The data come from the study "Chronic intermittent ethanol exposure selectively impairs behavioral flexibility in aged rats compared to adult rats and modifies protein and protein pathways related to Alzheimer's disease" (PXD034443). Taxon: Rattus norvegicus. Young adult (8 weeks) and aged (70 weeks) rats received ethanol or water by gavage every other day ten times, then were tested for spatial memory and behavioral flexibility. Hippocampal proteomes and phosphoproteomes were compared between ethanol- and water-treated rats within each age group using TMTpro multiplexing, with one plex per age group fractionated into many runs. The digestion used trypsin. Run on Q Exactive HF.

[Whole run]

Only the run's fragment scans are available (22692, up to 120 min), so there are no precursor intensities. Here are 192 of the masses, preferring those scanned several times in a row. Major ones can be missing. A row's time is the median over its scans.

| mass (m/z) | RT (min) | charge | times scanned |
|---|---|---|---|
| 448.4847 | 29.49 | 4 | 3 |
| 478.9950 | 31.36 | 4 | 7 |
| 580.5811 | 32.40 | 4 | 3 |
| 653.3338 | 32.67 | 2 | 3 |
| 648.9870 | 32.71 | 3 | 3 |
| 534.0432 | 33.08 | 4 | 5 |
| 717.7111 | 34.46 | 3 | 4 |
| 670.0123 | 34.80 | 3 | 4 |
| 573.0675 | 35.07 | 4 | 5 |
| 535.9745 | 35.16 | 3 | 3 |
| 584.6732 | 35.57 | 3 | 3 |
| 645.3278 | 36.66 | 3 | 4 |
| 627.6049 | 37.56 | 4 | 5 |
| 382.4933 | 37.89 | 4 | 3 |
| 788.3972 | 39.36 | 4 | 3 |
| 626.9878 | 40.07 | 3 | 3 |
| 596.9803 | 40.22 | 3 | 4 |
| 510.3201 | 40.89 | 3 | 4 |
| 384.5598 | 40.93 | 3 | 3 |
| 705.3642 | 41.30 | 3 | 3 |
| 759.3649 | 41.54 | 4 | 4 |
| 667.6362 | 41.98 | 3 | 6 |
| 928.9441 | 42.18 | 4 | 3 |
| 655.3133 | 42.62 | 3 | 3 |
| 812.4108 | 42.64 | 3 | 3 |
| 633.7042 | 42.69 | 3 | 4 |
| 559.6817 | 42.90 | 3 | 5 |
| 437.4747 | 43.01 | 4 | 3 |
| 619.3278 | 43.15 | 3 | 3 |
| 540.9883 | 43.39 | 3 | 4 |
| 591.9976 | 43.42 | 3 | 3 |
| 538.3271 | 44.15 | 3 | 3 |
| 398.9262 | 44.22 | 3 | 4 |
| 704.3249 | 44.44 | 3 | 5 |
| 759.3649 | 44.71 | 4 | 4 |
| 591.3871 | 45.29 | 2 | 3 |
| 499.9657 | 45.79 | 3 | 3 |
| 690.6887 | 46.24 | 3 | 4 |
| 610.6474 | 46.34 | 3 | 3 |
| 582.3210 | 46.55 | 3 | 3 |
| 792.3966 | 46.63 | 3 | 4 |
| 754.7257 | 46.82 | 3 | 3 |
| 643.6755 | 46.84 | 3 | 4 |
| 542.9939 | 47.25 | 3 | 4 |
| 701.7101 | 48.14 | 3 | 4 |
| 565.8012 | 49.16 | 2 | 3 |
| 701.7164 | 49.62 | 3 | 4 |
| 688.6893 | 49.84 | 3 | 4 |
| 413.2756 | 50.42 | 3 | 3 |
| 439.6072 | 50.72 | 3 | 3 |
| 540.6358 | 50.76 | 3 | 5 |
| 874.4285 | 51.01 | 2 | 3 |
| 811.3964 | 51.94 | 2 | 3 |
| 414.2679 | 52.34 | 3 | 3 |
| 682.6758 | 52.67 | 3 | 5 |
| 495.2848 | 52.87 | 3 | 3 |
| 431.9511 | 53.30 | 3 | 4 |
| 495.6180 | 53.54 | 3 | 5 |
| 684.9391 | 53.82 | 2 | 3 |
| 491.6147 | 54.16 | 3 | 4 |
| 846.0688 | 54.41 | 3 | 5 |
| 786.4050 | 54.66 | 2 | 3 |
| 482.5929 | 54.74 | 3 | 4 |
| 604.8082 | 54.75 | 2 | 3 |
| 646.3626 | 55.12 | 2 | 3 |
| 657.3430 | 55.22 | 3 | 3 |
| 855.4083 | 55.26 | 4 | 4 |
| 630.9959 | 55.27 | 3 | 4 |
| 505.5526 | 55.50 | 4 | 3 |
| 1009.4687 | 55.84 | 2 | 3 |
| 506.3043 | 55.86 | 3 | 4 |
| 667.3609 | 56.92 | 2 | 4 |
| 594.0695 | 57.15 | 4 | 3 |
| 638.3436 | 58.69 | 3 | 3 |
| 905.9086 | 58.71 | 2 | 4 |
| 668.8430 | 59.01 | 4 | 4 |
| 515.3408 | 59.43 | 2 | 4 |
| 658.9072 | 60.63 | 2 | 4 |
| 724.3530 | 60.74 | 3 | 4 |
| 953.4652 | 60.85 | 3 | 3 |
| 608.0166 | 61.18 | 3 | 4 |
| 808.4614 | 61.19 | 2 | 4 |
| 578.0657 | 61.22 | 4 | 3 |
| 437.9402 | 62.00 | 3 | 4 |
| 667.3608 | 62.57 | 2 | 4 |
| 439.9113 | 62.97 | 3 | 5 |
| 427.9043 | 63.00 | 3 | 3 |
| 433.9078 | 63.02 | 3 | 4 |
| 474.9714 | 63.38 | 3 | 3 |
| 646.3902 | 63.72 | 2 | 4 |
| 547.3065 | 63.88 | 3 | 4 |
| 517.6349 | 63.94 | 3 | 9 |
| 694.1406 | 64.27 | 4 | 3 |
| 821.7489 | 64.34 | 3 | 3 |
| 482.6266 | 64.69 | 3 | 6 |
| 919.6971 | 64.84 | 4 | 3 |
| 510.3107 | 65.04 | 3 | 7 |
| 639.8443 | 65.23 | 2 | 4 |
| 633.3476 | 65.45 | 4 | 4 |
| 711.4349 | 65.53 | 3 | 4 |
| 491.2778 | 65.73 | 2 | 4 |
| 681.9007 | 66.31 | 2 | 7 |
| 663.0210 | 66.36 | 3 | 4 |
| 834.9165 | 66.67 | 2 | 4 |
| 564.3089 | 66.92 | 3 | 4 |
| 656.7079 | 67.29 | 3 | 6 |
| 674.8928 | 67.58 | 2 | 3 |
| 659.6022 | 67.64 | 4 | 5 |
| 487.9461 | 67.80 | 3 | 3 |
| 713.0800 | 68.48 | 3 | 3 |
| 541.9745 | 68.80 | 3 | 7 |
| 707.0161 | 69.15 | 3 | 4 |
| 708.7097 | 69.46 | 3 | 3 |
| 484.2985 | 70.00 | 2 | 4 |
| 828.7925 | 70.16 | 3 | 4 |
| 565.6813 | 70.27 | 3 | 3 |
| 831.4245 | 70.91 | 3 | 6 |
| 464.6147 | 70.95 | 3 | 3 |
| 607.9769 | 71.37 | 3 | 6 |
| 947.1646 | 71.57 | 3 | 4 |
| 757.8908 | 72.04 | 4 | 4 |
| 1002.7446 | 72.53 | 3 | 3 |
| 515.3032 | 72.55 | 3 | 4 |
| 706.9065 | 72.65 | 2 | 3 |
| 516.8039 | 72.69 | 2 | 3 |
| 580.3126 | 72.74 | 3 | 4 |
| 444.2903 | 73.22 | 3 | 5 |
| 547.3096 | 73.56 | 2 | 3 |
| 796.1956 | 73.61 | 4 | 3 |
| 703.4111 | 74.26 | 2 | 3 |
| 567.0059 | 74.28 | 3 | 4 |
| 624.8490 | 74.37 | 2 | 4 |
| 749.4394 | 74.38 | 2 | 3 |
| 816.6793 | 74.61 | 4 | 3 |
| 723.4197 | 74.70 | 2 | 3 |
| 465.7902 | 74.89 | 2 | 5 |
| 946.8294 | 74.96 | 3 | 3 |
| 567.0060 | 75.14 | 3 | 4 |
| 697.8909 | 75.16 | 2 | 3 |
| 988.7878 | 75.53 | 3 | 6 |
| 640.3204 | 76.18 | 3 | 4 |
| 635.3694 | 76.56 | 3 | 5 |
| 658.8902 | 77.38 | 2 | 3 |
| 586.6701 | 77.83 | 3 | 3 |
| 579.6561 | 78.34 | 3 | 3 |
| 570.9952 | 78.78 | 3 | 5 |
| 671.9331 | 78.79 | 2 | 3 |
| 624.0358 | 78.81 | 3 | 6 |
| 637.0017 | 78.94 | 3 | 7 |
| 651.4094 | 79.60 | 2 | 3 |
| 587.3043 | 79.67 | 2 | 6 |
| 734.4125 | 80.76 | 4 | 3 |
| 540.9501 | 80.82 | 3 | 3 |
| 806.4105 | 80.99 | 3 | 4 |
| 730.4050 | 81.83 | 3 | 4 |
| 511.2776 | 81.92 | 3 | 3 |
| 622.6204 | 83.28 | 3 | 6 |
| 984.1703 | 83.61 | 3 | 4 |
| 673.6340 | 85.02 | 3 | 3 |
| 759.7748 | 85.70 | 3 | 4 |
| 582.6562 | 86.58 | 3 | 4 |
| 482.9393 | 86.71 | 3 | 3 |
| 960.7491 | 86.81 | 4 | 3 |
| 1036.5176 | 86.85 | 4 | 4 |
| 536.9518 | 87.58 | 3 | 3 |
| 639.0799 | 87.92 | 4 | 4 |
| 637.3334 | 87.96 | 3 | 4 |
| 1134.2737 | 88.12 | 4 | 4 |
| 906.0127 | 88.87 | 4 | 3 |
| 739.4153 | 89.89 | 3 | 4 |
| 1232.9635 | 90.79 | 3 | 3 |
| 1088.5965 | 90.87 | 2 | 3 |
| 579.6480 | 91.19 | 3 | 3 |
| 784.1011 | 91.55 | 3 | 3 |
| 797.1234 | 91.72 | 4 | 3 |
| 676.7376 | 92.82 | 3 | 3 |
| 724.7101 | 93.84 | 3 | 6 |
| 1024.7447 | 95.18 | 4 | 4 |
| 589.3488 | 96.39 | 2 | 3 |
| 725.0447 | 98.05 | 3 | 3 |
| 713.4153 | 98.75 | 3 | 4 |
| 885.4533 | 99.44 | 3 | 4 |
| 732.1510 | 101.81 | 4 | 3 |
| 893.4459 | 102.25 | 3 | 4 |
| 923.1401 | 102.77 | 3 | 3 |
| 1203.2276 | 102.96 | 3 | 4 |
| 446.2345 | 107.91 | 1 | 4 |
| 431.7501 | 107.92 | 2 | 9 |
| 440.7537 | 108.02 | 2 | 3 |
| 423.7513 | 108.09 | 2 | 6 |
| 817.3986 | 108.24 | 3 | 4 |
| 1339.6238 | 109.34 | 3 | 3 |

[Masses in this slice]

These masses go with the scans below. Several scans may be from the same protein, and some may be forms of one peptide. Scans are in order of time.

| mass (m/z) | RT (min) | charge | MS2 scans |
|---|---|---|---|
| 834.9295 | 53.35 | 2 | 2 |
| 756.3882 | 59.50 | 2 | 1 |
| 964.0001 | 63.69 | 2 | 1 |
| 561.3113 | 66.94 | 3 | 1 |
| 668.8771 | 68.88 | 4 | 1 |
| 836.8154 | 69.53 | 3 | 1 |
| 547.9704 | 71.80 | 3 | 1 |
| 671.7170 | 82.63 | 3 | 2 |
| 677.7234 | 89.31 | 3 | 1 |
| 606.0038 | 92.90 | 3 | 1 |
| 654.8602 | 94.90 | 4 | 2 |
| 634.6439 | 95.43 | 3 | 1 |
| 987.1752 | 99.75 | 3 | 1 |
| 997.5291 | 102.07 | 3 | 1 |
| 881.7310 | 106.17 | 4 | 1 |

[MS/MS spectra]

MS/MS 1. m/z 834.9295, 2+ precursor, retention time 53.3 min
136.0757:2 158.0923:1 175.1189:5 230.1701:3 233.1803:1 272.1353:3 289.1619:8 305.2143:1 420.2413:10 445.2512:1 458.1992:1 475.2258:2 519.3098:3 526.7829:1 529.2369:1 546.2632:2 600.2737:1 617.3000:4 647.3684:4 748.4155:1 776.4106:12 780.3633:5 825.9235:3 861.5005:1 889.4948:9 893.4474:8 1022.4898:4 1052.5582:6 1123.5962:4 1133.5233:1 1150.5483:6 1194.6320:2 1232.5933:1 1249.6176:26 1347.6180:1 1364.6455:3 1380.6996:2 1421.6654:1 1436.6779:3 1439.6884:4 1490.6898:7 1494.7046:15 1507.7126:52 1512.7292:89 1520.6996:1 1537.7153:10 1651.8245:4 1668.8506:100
Fragment ions:
mz,ion
175.1189,y1
289.1619,y2
475.2258,y4
546.2632,y5
617.3000,y6
780.3633,y7
893.4474,y8
1022.4898,y9
1150.5483,y10
1249.6176,y11
420.2413,b1
519.3098,b2
647.3684,b3
776.4106,b4
889.4948,b5
1052.5582,b6
1123.5962,b7
1194.6320,b8
1380.6996,b10
158.0923,y1-NH3
272.1353,y2-NH3
458.1992,y4-NH3
529.2369,y5-NH3
600.2737,y6-NH3
1133.5233,y10-NH3
1232.5933,y11-NH3
748.4155,a4
861.5005,a5
825.9235,parent-H2O²⁺
1668.8506,parent
136.0757,imm Y
305.2143,intact tag
Best match: (tmtpro)-DVQELYAAGENR (prob. 99%)

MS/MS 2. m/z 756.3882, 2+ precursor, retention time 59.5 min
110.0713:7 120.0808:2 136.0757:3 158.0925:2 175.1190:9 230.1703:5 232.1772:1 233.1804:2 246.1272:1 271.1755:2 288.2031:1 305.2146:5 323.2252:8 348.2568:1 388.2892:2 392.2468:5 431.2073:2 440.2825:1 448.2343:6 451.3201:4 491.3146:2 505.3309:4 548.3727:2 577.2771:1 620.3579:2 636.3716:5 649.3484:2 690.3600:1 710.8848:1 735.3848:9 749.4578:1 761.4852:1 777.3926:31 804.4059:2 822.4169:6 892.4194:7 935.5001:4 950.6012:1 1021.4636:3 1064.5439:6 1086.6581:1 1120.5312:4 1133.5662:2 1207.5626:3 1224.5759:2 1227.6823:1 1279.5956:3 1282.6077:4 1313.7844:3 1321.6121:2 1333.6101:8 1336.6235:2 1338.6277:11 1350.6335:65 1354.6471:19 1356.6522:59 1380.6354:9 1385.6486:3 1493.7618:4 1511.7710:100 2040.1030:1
Fragment ions:
mz,ion
175.1190,y1
288.2031,y2
448.2343,y3
577.2771,y4
690.3600,y5
777.3926,y6
892.4194,y7
1021.4636,y8
1120.5312,y9
392.2468,b1
491.3146,b2
620.3579,b3
735.3848,b4
822.4169,b5
935.5001,b6
1064.5439,b7
1224.5759,b8
158.0925,y1-NH3
271.1755,y2-NH3
431.2073,y3-NH3
804.4059,b5-H2O
1511.7710,parent
305.2146,intact tag
Best match: (tmtpro)-SVEDSLEC(cam)LR (prob. 99%)

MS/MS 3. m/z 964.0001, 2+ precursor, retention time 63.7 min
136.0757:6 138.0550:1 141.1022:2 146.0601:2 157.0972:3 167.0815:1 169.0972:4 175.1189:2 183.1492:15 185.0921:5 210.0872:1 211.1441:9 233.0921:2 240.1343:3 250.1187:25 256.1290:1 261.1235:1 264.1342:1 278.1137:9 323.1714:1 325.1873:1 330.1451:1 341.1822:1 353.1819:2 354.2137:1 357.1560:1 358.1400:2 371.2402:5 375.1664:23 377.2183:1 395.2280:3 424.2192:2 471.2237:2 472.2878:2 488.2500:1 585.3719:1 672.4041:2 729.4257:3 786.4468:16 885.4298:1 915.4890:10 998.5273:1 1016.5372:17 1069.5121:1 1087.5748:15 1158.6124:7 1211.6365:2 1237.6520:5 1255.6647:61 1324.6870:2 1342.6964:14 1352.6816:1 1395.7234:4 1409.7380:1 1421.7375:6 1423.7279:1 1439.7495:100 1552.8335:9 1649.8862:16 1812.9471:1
Fragment ions:
mz,ion
175.1189,y1
371.2402,y3
472.2878,y4
585.3719,y5
672.4041,y6
729.4257,y7
786.4468,y8
915.4890,y9
1016.5372,y10
1087.5748,y11
1158.6124,y12
1255.6647,y13
1342.6964,y14
1439.7495,y15
1552.8335,y16
1649.8862,y17
1812.9471,y18
278.1137,b2
375.1664,b3
488.2500,b4
354.2137,y3-NH3
998.5273,y10-H2O
1237.6520,y13-H2O
1324.6870,y14-H2O
1421.7375,y15-H2O
357.1560,b3-H2O
358.1400,b3-NH3
471.2237,b4-NH3
250.1187,a2
141.1022,int(PA-CO)
157.0972,int(PS-CO)
167.0815,int(PS-H2O)
169.0972,int(PA)
183.1492,int(PL-CO)
185.0921,int(PS)
211.1441,int(PL)
240.1343,int(PAA)
256.1290,int(SPA)
261.1235,int(YP)
341.1822,int(PAAT)
353.1819,int(PSPA)
395.2280,int(PLPS)
424.2192,int(PSPAA)
136.0757,imm Y
Best match: NYPLPSPAATEGGSLTPVR (prob. 99%)

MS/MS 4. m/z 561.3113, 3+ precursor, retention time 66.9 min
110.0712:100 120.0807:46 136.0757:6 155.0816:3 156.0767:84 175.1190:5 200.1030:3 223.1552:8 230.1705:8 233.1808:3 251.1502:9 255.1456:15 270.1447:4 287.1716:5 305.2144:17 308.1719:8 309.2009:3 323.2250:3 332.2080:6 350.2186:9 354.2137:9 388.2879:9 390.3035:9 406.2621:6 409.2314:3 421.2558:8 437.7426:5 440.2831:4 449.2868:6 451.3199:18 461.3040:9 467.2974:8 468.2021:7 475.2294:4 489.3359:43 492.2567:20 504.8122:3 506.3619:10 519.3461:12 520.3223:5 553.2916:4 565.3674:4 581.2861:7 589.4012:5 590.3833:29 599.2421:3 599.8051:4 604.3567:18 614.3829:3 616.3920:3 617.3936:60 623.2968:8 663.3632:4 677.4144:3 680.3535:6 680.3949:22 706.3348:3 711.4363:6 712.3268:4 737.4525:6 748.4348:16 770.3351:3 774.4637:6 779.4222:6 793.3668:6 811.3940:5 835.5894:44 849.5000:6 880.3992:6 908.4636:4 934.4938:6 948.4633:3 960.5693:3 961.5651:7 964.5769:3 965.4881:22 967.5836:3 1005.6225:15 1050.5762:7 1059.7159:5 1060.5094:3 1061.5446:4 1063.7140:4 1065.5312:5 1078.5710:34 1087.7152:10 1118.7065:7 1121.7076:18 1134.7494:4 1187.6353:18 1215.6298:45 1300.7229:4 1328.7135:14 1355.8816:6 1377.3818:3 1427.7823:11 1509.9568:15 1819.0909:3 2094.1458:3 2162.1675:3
Fragment ions:
mz,ion
156.0767,y1
255.1456,y2
354.2137,y3
467.2974,y4
604.3567,y5
774.4637,y7
934.4938,y8
1065.5312,y9
489.3359,b2
617.3936,b3
748.4348,b4
908.4636,b5
965.4881,b6
1078.5710,b7
1215.6298,b8
1328.7135,b9
1427.7823,b10
449.2868,y4-H2O
948.4633,b6-NH3
1061.5446,b7-NH3
599.8051,b8-NH3²⁺
390.3035,a1
589.4012,a3
1050.5762,a7
1187.6353,a8
1300.7229,a9
200.1030,int(AQ)
223.1552,int(LH-CO)
251.1502,int(LH)
308.1719,int(GLH)
350.2186,int(HIV)
421.2558,int(GLHI)
468.2021,int(C(cam)GLH)
110.0712,imm H
305.2144,intact tag
Best match: (tmtpro)-LAQMC(cam)GLHIVVH (prob. 99%)

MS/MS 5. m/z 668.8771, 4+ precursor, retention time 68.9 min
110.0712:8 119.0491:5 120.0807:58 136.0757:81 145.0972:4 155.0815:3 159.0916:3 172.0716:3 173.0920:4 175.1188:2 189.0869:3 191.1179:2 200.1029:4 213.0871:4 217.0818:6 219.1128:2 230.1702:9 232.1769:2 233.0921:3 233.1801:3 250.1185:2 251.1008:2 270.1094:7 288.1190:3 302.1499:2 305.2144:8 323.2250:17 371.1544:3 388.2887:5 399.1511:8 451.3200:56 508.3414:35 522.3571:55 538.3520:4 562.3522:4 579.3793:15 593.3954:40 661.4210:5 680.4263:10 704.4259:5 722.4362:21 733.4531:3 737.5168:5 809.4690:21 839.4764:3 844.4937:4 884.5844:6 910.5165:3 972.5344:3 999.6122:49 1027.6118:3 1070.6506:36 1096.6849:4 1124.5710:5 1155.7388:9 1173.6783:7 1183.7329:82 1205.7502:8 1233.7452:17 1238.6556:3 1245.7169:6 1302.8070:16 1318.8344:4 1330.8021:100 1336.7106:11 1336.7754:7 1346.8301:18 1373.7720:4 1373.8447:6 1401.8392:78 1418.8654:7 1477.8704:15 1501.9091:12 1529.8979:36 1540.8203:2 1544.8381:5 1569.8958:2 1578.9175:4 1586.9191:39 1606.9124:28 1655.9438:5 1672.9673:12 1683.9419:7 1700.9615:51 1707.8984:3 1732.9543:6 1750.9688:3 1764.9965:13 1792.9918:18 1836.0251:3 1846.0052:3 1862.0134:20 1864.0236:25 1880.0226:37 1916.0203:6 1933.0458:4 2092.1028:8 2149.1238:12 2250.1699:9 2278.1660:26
Fragment ions:
mz,ion
451.3200,y1
522.3571,y2
593.3954,y3
722.4362,y4
809.4690,y5
972.5344,y6
737.5168,b1
884.5844,b2
999.6122,b3
1070.6506,b4
1183.7329,b5
1330.8021,b6
1401.8392,b7
1529.8979,b8
1586.9191,b9
1700.9615,b10
1864.0236,b11
704.4259,y4-H2O
1569.8958,b9-NH3
1683.9419,b10-NH3
1846.0052,b11-H2O
1933.0458,b12-H2O
1155.7388,a5
1302.8070,a6
1373.8447,a7
1501.9091,a8
1672.9673,a10
1836.0251,a11
172.0716,int(GN)
189.0869,int(SE-CO)
191.1179,int(FA-CO)
200.1029,int(AQ)
217.0818,int(SE)
219.1128,int(FA)
233.0921,int(YS-H2O)
251.1008,int(YS)
270.1094,int(SEA-H2O)
288.1190,int(SEA)
120.0807,imm F
136.0757,imm Y
305.2144,intact tag
Best match: (tmtpro)-K(tmtpro)FN(deam)ALFAQGNYSEAAK(tmtpro) (prob. 99%)

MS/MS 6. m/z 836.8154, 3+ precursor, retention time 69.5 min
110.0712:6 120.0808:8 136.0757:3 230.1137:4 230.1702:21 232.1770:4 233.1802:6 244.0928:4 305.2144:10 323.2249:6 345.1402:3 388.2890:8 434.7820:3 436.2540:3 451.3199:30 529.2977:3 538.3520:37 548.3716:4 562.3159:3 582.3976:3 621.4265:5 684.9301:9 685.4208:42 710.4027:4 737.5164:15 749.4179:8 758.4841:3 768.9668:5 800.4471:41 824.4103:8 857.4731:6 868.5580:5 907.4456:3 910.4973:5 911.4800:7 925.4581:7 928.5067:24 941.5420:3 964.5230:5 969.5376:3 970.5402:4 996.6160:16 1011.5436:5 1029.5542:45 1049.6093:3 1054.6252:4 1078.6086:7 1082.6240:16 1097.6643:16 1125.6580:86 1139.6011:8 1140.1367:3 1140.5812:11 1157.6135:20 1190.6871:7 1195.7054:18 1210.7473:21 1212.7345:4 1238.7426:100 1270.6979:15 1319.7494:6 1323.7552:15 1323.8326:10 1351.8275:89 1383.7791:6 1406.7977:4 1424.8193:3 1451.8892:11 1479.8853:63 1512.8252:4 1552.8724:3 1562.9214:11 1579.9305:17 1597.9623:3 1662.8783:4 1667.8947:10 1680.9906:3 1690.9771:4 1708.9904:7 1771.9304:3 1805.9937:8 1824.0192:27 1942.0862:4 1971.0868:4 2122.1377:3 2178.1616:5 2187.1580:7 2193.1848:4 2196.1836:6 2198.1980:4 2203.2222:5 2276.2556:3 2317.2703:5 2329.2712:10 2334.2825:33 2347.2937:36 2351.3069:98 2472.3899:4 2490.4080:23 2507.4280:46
Fragment ions:
mz,ion
451.3199,y1
538.3520,y2
685.4208,y3
800.4471,y4
928.5067,y5
1029.5542,y6
1157.6135,y7
1270.6979,y8
1383.7791,y9
1512.8252,y10
1771.9304,y12
737.5164,b1
868.5580,b2
434.7820,b2²⁺
996.6160,b3
1125.6580,b4
1238.7426,b5
1351.8275,b6
1479.8853,b7
1708.9904,b9
1824.0192,b10
1971.0868,b11
910.4973,y5-H2O
911.4800,y5-NH3
1011.5436,y6-H2O
1139.6011,y7-H2O
1140.5812,y7-NH3
1562.9214,b8-H2O
1690.9771,b9-H2O
1805.9937,b10-H2O
1097.6643,a4
1210.7473,a5
1323.8326,a6
1451.8892,a7
1680.9906,a9
230.1137,int(QT)
244.0928,int(QD)
345.1402,int(TQD)
120.0808,imm F
305.2144,intact tag
Best match: (tmtpro)-K(tmtpro)MQELLQTQDFSK(tmtpro) (prob. 99%)

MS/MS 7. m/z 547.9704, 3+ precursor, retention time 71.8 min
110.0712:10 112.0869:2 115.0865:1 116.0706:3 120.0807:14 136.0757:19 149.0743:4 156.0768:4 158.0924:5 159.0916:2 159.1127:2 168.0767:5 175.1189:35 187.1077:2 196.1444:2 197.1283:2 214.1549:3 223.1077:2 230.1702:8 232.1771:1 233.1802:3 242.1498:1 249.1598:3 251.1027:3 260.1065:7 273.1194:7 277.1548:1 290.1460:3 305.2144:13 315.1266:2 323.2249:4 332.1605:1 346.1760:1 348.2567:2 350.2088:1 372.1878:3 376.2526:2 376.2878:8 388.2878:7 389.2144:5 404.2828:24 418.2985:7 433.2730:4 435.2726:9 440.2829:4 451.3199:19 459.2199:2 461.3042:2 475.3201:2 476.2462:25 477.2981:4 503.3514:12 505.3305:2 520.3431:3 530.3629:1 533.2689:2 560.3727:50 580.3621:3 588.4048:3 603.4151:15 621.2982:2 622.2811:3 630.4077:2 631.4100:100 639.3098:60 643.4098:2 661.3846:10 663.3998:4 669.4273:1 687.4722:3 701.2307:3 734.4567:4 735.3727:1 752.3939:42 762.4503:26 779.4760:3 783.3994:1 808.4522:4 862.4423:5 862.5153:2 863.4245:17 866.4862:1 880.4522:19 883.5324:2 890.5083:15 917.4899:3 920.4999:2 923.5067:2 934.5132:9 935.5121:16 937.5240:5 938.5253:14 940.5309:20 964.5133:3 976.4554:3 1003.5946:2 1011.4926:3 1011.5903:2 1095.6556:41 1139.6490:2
Fragment ions:
mz,ion
175.1189,y1
290.1460,y2
389.2144,y3
476.2462,y4
639.3098,y5
752.3939,y6
880.4522,y7
1011.4926,y8
404.2828,b1
503.3514,b2
560.3727,b3
631.4100,b4
762.4503,b5
890.5083,b6
1003.5946,b7
158.0924,y1-NH3
273.1194,y2-NH3
372.1878,y3-NH3
459.2199,y4-NH3
621.2982,y5-H2O
622.2811,y5-NH3
735.3727,y6-NH3
862.4423,y7-H2O
863.4245,y7-NH3
376.2878,a1
603.4151,a4
734.4567,a5
862.5153,a6
159.1127,int(SV-CO)
187.1077,int(SV)
214.1549,int(QL-CO)
223.1077,int(YS-CO)
242.1498,int(QL)
249.1598,int(LY-CO)
251.1027,int(YS)
260.1065,int(MQ)
277.1548,int(LY)
112.0869,imm R-NH3
136.0757,imm Y
305.2144,intact tag
Best match: (tmtpro)-VVGAMQLYSVDR (prob. 99%)

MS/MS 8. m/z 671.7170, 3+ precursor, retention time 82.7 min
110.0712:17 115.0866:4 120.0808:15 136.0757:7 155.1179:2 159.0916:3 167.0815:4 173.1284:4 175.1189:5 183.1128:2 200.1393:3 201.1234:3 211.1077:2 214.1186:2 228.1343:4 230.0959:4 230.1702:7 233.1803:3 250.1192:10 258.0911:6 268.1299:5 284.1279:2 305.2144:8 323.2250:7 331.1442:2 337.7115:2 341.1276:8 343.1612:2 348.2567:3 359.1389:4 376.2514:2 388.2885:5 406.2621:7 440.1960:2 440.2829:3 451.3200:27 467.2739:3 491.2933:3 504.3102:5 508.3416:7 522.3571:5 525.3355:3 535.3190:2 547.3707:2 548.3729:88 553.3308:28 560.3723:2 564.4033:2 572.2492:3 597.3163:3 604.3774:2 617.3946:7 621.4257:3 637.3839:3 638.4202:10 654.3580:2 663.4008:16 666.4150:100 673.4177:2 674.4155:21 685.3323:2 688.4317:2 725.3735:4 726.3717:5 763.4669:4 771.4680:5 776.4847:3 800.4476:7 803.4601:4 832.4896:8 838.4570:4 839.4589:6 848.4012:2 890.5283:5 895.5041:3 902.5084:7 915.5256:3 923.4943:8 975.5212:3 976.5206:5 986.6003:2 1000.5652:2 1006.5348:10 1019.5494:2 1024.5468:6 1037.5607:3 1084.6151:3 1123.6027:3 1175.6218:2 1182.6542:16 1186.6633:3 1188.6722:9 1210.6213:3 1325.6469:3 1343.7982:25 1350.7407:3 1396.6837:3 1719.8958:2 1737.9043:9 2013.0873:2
Fragment ions:
mz,ion
451.3200,y1
548.3729,y2
663.4008,y3
776.4847,y4
890.5283,y5
406.2621,b1
553.3308,b2
666.4150,b3
763.4669,b4
923.4943,b5
1024.5468,b6
1350.7407,b9
535.3190,b2-H2O
1006.5348,b6-H2O
525.3355,a2
638.4202,a3
895.5041,a5
173.1284,int(TV-CO)
183.1128,int(TV-H2O)
200.1393,int(NL-CO)
201.1234,int(TV)
214.1186,int(VN)
228.1343,int(NL)
230.0959,int(PC(cam)-CO)
258.0911,int(PC(cam))
341.1276,int(PC(cam)T-H2O)
343.1612,int(NLD)
359.1389,int(PC(cam)T)
572.2492,int(PC(cam)TVN)
685.3323,int(PC(cam)TVNL)
120.0808,imm F
305.2144,intact tag
Best match: (tmtpro)-TFLPC(cam)TVNLDPK(tmtpro) (prob. 99%)
Probable second peptide in the scan: (tmtpro)-AQLADSFHLQQFFR, 3+, precursor 671.36. Ions: y1 175.1189, b2 504.3102, y4 597.3163, b3 617.3946, b4 688.4317, y5 725.3735, b5 803.4601, y6 838.4570, y7 975.5212, b7 1037.5607

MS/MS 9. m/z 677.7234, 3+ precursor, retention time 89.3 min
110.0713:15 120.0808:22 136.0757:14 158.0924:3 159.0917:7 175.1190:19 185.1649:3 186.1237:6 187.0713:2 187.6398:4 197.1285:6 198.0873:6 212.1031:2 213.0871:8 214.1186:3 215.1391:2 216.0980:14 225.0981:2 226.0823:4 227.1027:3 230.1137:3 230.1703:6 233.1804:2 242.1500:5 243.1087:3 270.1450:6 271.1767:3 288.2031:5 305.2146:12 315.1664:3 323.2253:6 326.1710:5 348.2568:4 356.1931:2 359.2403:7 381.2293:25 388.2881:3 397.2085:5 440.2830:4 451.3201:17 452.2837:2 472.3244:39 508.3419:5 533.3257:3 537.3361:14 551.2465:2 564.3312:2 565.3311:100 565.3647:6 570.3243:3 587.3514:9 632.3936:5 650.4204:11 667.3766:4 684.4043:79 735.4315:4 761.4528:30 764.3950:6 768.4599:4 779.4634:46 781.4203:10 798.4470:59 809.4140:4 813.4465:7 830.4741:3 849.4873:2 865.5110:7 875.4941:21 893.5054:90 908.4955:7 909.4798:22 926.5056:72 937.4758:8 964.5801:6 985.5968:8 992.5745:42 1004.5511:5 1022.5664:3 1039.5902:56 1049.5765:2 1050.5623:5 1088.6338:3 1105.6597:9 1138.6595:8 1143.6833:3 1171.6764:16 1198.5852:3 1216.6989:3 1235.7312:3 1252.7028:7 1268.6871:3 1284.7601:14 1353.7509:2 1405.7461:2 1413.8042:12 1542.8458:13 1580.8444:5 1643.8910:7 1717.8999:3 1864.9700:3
Fragment ions:
mz,ion
175.1190,y1
288.2031,y2
359.2403,y3
472.3244,y4
587.3514,y5
684.4043,y6
798.4470,y7
926.5056,y8
1039.5902,y9
1138.6595,y10
1252.7028,y11
1353.7509,y12
565.3311,b2
779.4634,b4
893.5054,b5
992.5745,b6
1105.6597,b7
158.0924,y1-NH3
271.1767,y2-NH3
570.3243,y5-NH3
667.3766,y6-NH3
781.4203,y7-NH3
908.4955,y8-H2O
909.4798,y8-NH3
1022.5664,y9-NH3
761.4528,b4-H2O
875.4941,b5-H2O
1088.6338,b7-NH3
1216.6989,b8-NH3
537.3361,a2
650.4204,a3
865.5110,a5
964.5801,a6
186.1237,int(NV-CO)
197.1285,int(IT-H2O)
198.0873,int(TN-H2O)
212.1031,int(NP)
213.0871,int(PD)
214.1186,int(NV)
215.1391,int(IT)
216.0980,int(TN)
242.1500,int(LQ)
243.1087,int(QN)
315.1664,int(TNV)
326.1710,int(PDL)
356.1931,int(LQN)
397.2085,int(PDLA)
136.0757,imm Y
305.2146,intact tag
Best match: (tmtpro)-PYITNVLQNPDLALR (prob. 99%)

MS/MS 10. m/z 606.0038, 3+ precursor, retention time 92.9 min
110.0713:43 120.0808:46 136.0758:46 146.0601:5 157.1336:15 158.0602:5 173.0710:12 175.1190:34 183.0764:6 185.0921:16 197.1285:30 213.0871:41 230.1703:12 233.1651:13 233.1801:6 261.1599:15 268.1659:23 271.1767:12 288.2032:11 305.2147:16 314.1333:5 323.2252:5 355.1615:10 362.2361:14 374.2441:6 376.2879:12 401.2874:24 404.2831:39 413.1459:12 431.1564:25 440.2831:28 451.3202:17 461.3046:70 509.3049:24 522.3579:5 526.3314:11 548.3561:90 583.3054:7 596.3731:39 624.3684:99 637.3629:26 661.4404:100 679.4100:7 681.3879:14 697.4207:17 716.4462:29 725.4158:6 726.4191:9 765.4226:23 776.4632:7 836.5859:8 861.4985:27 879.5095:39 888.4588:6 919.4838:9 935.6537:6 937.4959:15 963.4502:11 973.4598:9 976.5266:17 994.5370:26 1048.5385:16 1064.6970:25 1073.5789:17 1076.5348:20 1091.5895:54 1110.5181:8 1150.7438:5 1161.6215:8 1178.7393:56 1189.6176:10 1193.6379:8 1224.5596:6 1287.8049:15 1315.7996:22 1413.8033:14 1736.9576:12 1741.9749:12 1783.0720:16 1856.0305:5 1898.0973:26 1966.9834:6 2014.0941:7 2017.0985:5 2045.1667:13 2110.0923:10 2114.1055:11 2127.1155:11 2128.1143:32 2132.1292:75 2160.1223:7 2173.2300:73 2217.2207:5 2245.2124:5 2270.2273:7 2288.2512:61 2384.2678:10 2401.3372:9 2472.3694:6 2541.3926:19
Fragment ions:
mz,ion
175.1190,y1
288.2032,y2
401.2874,y3
548.3561,y4
661.4404,y5
879.5095,y6
994.5370,y7
1091.5895,y8
404.2831,b1
461.3046,b2
624.3684,b3
725.4158,b4
937.4959,b6
271.1767,y2-NH3
976.5266,y7-H2O
1073.5789,y8-H2O
919.4838,b6-H2O
376.2879,a1
596.3731,a3
697.4207,a4
314.1333,int(TPD)
374.2441,int(IFL)
431.1564,int(PDW(diox))
120.0808,imm F
136.0758,imm Y
305.2147,intact tag
Best match: (tmtpro)-VGYTPDW(diox)IFLLR (prob. 90%)

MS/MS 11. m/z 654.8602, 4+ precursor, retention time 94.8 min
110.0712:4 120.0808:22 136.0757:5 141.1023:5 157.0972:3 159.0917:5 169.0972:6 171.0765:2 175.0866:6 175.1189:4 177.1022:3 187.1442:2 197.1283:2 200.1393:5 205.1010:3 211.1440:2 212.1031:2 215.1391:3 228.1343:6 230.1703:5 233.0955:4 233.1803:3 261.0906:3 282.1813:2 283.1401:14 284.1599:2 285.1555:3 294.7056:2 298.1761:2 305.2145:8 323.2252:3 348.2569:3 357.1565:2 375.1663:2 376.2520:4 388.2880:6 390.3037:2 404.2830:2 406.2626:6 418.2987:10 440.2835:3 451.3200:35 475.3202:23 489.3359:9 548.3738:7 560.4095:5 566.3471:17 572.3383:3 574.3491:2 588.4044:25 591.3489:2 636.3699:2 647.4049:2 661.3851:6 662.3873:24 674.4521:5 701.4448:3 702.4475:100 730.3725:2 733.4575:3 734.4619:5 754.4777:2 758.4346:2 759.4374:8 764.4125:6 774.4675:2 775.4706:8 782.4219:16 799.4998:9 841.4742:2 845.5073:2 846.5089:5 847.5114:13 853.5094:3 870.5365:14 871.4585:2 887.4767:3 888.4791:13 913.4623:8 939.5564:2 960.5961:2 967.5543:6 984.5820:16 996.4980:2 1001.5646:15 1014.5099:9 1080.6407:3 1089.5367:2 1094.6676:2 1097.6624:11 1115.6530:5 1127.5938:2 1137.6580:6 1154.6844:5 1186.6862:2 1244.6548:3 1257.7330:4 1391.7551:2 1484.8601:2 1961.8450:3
Fragment ions:
mz,ion
451.3200,y1
566.3471,y2
782.4219,y4
913.4623,y5
1014.5099,y6
1127.5938,y7
418.2987,b1
475.3202,b2
588.4044,b3
702.4475,b4
799.4998,b5
870.5365,b6
984.5820,b7
1097.6624,b8
1154.6844,b9
764.4125,y4-H2O
996.4980,y6-H2O
853.5094,b6-NH3
967.5543,b7-NH3
1080.6407,b8-NH3
1137.6580,b9-NH3
390.3037,a1
560.4095,a3
674.4521,a4
141.1023,int(PA-CO)
169.0972,int(PA)
187.1442,int(TL-CO)
197.1283,int(TL-H2O)
200.1393,int(IN-CO)
205.1010,int(TM-CO)
212.1031,int(NP)
215.1391,int(TL)
228.1343,int(IN)
233.0955,int(TM)
261.0906,int(ME)
283.1401,int(NPA)
285.1555,int(GIN)
120.0808,imm F
305.2145,intact tag
Best match: (tmtpro)-LGINPANIGFSTLTMESDK(tmtpro) (prob. 99%)

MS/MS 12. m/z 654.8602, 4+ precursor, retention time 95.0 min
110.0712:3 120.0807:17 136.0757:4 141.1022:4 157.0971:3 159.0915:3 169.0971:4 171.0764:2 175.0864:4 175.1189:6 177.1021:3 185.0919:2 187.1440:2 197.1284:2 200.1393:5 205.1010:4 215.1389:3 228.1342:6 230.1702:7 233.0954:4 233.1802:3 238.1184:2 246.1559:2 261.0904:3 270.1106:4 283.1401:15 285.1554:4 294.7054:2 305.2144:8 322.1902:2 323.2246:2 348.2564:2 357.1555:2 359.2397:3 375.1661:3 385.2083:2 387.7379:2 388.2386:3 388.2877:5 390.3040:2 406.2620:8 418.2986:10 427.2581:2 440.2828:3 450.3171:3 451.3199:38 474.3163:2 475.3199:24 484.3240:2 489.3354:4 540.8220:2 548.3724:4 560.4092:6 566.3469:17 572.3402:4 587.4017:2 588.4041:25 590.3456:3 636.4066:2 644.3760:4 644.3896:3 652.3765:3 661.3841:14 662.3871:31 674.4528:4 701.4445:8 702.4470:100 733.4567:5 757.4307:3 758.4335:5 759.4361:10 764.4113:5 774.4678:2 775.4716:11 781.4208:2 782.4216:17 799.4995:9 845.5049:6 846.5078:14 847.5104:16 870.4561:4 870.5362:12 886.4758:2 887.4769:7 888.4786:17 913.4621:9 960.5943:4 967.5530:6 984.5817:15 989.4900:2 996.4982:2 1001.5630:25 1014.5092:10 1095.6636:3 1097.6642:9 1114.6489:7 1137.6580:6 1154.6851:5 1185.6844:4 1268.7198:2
Same precursor as scan 11 and at about the same time. The peaks in common include scan 11's b7, b8, b9, y1, y2, y4, y5 and y6.
Fragment ions:
mz,ion
451.3199,y1
566.3469,y2
782.4216,y4
913.4621,y5
1014.5092,y6
418.2986,b1
475.3199,b2
588.4041,b3
702.4470,b4
799.4995,b5
870.5362,b6
984.5817,b7
1097.6642,b8
1154.6851,b9
764.4113,y4-H2O
996.4982,y6-H2O
967.5530,b7-NH3
1137.6580,b9-NH3
390.3040,a1
560.4092,a3
674.4528,a4
141.1022,int(PA-CO)
169.0971,int(PA)
187.1440,int(TL-CO)
197.1284,int(TL-H2O)
200.1393,int(IN-CO)
205.1010,int(TM-CO)
215.1389,int(TL)
228.1342,int(IN)
233.0954,int(TM)
261.0904,int(ME)
283.1401,int(NPA)
285.1554,int(GIN)
120.0807,imm F
305.2144,intact tag
Best match: (tmtpro)-LGINPANIGFSTLTMESDK(tmtpro) (prob. 99%)

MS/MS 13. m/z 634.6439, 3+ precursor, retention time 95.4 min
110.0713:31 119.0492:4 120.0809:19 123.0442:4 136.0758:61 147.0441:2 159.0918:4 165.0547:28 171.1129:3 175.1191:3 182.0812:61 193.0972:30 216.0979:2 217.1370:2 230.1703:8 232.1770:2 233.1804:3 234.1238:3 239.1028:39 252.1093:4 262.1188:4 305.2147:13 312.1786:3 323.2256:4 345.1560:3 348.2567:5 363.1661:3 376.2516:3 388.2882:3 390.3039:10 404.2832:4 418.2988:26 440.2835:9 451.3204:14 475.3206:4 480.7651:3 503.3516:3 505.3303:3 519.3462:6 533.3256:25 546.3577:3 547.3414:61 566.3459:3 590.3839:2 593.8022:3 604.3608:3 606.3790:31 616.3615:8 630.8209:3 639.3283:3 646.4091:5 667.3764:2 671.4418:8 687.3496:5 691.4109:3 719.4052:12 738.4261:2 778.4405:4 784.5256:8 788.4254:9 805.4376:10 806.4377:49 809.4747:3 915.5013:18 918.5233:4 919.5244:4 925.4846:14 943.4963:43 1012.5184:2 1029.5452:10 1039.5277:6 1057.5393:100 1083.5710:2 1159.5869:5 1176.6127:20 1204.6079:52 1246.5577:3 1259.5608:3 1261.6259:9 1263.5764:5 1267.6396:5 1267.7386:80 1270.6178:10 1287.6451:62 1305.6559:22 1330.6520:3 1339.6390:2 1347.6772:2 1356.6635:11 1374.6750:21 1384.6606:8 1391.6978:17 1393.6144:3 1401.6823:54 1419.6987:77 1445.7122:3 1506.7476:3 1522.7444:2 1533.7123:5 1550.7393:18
Fragment ions:
mz,ion
182.0812,y1
239.1028,y2
418.2988,b1
533.3256,b2
719.4052,b3
806.4377,b4
943.4963,b5
1057.5393,b6
1204.6079,b7
1305.6559,b8
1419.6987,b9
1550.7393,b10
788.4254,b4-H2O
925.4846,b5-H2O
1039.5277,b6-H2O
593.8022,b7-H2O²⁺
1287.6451,b8-H2O
1401.6823,b9-H2O
1533.7123,b10-NH3
390.3039,a1
505.3303,a2
691.4109,a3
778.4405,a4
915.5013,a5
1029.5452,a6
1176.6127,a7
1391.6978,a9
1522.7444,a10
171.1129,int(LG)
216.0979,int(TN)
234.1238,int(NF-CO)
252.1093,int(HN)
262.1188,int(NF)
345.1560,int(NFT-H2O)
363.1661,int(NFT)
110.0713,imm H
120.0809,imm F
136.0758,imm Y
159.0918,imm W
305.2147,intact tag
Best match: (tmtpro)-LDWSHNFTNMLGY (prob. 99%)

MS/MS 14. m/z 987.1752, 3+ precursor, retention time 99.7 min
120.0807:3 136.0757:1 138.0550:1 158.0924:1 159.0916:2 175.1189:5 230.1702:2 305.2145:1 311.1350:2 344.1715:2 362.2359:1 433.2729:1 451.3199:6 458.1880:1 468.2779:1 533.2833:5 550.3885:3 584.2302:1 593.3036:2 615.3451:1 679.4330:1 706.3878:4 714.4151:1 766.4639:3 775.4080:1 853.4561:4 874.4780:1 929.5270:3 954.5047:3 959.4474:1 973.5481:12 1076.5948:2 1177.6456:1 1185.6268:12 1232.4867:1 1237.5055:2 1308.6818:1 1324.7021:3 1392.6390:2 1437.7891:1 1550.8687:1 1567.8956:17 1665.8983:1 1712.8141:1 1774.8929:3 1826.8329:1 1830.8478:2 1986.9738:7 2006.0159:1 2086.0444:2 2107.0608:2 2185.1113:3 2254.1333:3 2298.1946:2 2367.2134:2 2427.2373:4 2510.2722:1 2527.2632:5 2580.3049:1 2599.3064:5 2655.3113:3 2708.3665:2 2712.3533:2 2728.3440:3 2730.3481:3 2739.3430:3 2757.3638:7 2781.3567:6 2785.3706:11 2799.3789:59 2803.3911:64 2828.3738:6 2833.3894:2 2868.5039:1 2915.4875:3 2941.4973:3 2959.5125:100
Fragment ions:
mz,ion
175.1189,y1
533.2833,y4
775.4080,y6
874.4780,y7
973.5481,y8
1185.6268,y10
1567.8956,y13
2006.0159,y16
2107.0608,y17
2254.1333,y18
2367.2134,y19
2527.2632,y20
362.2359,b1
433.2729,b2
593.3036,b3
706.3878,b4
853.4561,b5
954.5047,b6
1774.8929,b12
1986.9738,b14
2086.0444,b15
2185.1113,b16
2298.1946,b17
2427.2373,b18
2599.3064,b20
158.0924,y1-NH3
344.1715,y2-NH3
1324.7021,y11-NH3
1437.7891,y12-NH3
1550.8687,y13-NH3
1665.8983,y14-NH3
2510.2722,b19-H2O
2959.5125,parent
120.0807,imm F
136.0757,imm Y
159.0916,imm W
305.2145,intact tag
Best match: (tmtpro)-GAC(cam)LFTC(cam)YDLLRPDVVLETAWR (prob. 99%)

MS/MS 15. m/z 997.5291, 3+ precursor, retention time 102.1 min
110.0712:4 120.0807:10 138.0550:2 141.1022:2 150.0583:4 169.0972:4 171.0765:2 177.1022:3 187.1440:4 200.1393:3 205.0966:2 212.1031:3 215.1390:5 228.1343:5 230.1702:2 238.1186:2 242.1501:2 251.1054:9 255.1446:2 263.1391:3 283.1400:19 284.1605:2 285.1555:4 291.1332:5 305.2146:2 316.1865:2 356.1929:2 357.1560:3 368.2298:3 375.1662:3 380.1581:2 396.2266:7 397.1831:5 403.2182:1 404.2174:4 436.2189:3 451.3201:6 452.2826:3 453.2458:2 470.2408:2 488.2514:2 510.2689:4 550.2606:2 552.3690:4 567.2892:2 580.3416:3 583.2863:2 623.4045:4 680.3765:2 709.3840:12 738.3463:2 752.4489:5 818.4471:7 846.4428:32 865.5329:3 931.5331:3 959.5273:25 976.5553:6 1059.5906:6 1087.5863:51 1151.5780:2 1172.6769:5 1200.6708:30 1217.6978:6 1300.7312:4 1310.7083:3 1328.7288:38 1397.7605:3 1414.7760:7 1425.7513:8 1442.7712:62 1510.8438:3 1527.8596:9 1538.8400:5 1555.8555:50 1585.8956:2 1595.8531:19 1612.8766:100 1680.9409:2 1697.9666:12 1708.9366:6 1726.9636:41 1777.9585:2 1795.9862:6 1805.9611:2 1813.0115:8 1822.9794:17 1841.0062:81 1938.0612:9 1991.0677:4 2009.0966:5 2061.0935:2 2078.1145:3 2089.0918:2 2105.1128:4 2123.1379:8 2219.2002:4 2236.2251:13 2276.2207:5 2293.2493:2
Fragment ions:
mz,ion
150.0583,y1
251.1054,y2
1151.5780,y11
452.2826,b1
580.3416,b2
709.3840,b3
846.4428,b4
959.5273,b5
1087.5863,b6
1200.6708,b7
1328.7288,b8
1442.7712,b9
1555.8555,b10
1612.8766,b11
738.3463,y7-H2O
1310.7083,b8-H2O
1425.7513,b9-NH3
1538.8400,b10-NH3
1595.8531,b11-NH3
1708.9366,b12-NH3
1822.9794,b13-NH3
1991.0677,b15-NH3
2105.1128,b16-NH3
818.4471,a4
931.5331,a5
1059.5906,a6
1172.6769,a7
1300.7312,a8
1414.7760,a9
1527.8596,a10
141.1022,int(PA-CO)
169.0972,int(PA)
177.1022,int(GF-CO)
187.1440,int(TL-CO)
200.1393,int(NL-CO)
205.0966,int(GF)
212.1031,int(NP)
215.1390,int(TL)
228.1343,int(NL)
242.1501,int(LQ)
283.1400,int(NPA)
285.1555,int(NLG)
316.1865,int(TLT)
356.1929,int(LQN)
396.2266,int(INPA)
397.1831,int(NPAN)
403.2182,int(STLT)
453.2458,int(PANIG)
110.0712,imm H
120.0807,imm F
305.2146,intact tag
Best match: (tmtpro)-FQEHLQLQNLGINPANIGFSTLTM (prob. 99%)

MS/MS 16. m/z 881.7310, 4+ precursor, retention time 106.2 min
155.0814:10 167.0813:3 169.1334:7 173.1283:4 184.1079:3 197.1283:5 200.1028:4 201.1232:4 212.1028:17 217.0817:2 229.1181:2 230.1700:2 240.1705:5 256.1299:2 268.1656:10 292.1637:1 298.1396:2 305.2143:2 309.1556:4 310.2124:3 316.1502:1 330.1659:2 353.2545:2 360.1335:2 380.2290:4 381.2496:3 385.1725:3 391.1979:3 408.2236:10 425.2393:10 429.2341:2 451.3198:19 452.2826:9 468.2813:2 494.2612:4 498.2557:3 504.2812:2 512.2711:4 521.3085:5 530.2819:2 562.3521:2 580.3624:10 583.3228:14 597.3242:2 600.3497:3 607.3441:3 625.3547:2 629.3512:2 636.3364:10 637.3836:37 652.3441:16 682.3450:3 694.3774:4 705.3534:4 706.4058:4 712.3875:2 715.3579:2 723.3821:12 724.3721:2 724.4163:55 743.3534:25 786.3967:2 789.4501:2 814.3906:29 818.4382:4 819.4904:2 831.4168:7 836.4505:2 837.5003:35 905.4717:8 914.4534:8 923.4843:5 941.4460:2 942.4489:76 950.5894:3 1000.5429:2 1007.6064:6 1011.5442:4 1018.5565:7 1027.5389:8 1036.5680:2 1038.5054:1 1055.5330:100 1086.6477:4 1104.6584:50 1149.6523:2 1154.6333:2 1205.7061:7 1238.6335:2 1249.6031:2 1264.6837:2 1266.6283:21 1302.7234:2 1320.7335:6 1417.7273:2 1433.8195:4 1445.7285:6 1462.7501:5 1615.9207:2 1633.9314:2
Fragment ions:
mz,ion
451.3198,y1
580.3624,y2
637.3836,y3
724.4163,y4
837.5003,y5
950.5894,y6
1007.6064,y7
1104.6584,y8
1205.7061,y9
1320.7335,y10
1433.8195,y11
1633.9314,y13
452.2826,b1
583.3228,b2
743.3534,b3
814.3906,b4
942.4489,b5
1055.5330,b6
1266.6283,b8
1462.7501,b10
562.3521,y2-H2O
706.4058,y4-H2O
819.4904,y5-H2O
1086.6477,y8-H2O
1302.7234,y10-H2O
1615.9207,y13-H2O
1038.5054,b6-NH3
1249.6031,b8-NH3
1445.7285,b10-NH3
715.3579,a3
786.3967,a4
914.4534,a5
1027.5389,a6
1238.6335,a8
155.0814,int(PG)
169.1334,int(PV-CO)
173.1283,int(SI-CO)
184.1079,int(PN-CO)
197.1283,int(PV)
200.1028,int(AQ)
201.1232,int(SI)
212.1028,int(PN)
217.0817,int(DT)
229.1181,int(LD)
256.1299,int(TPG)
268.1656,int(PGI)
298.1396,int(LDS-H2O)
309.1556,int(PNP)
310.2124,int(PVL)
316.1502,int(LDS)
330.1659,int(IDT)
360.1335,int(C(cam)AQ)
381.2496,int(PGIL)
408.2236,int(PNPV)
425.2393,int(PVLD)
429.2341,int(LDSI)
468.2813,int(PGILS)
512.2711,int(PVLDS)
521.3085,int(PNPVL)
625.3547,int(PVLDSI)
636.3364,int(PNPVLD)
305.2143,intact tag
Best match: (tmtpro)-FMC(cam)AQLPNPVLDSISIIDTPGILSGEK(tmtpro) (prob. 99%)

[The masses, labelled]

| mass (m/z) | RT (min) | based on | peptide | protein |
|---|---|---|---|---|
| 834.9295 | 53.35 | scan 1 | (tmtpro)-DVQELYAAGENR | Anxa11 |
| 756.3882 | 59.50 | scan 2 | (tmtpro)-SVEDSLEC(cam)LR | Cltc |
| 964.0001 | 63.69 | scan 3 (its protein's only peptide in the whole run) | NYPLPSPAATEGGSLTPVR | Rptor (rests on one peptide) |
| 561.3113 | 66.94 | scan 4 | (tmtpro)-LAQMC(cam)GLHIVVH | Cltc |
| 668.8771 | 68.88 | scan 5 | (tmtpro)-K(tmtpro)FN(deam)ALFAQGNYSEAAK(tmtpro) | Cltc |
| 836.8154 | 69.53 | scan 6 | (tmtpro)-K(tmtpro)MQELLQTQDFSK(tmtpro) | Ehd1 |
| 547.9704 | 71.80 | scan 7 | (tmtpro)-VVGAMQLYSVDR | Cltc |
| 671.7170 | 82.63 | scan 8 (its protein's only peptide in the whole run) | (tmtpro)-TFLPC(cam)TVNLDPK(tmtpro) | Kidins220 (rests on one peptide) |
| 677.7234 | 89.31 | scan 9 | (tmtpro)-PYITNVLQNPDLALR | Cltc |
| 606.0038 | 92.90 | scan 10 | (tmtpro)-VGYTPDW(diox)IFLLR | Cltc |
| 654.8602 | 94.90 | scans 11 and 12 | (tmtpro)-LGINPANIGFSTLTMESDK(tmtpro) | Cltc |
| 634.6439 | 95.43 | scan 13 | (tmtpro)-LDWSHNFTNMLGY | a variant or close relative of Cs |
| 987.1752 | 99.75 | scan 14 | (tmtpro)-GAC(cam)LFTC(cam)YDLLRPDVVLETAWR | Cltc |
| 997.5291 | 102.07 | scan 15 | (tmtpro)-FQEHLQLQNLGINPANIGFSTLTM | Cltc |
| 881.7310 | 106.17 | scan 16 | (tmtpro)-FMC(cam)AQLPNPVLDSISIIDTPGILSGEK(tmtpro) | Ehd1 |

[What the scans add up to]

- Scans 2, 4, 5, 7, 9, 10, 11, 12, 14 and 15: 9 peptides of Clathrin heavy chain 1 (Cltc, P11442). These scans cover residues 9-36, 177-188, 336-350, 367-382, 508-519, 659-668, 1268-1279 and 1567-1588 of its 1675 residues.
- Scans 6 and 16: 2 peptides of EH domain-containing protein 1 (Ehd1, Q641Z6). These scans cover residues 136-162 and 358-370 of its 534 residues.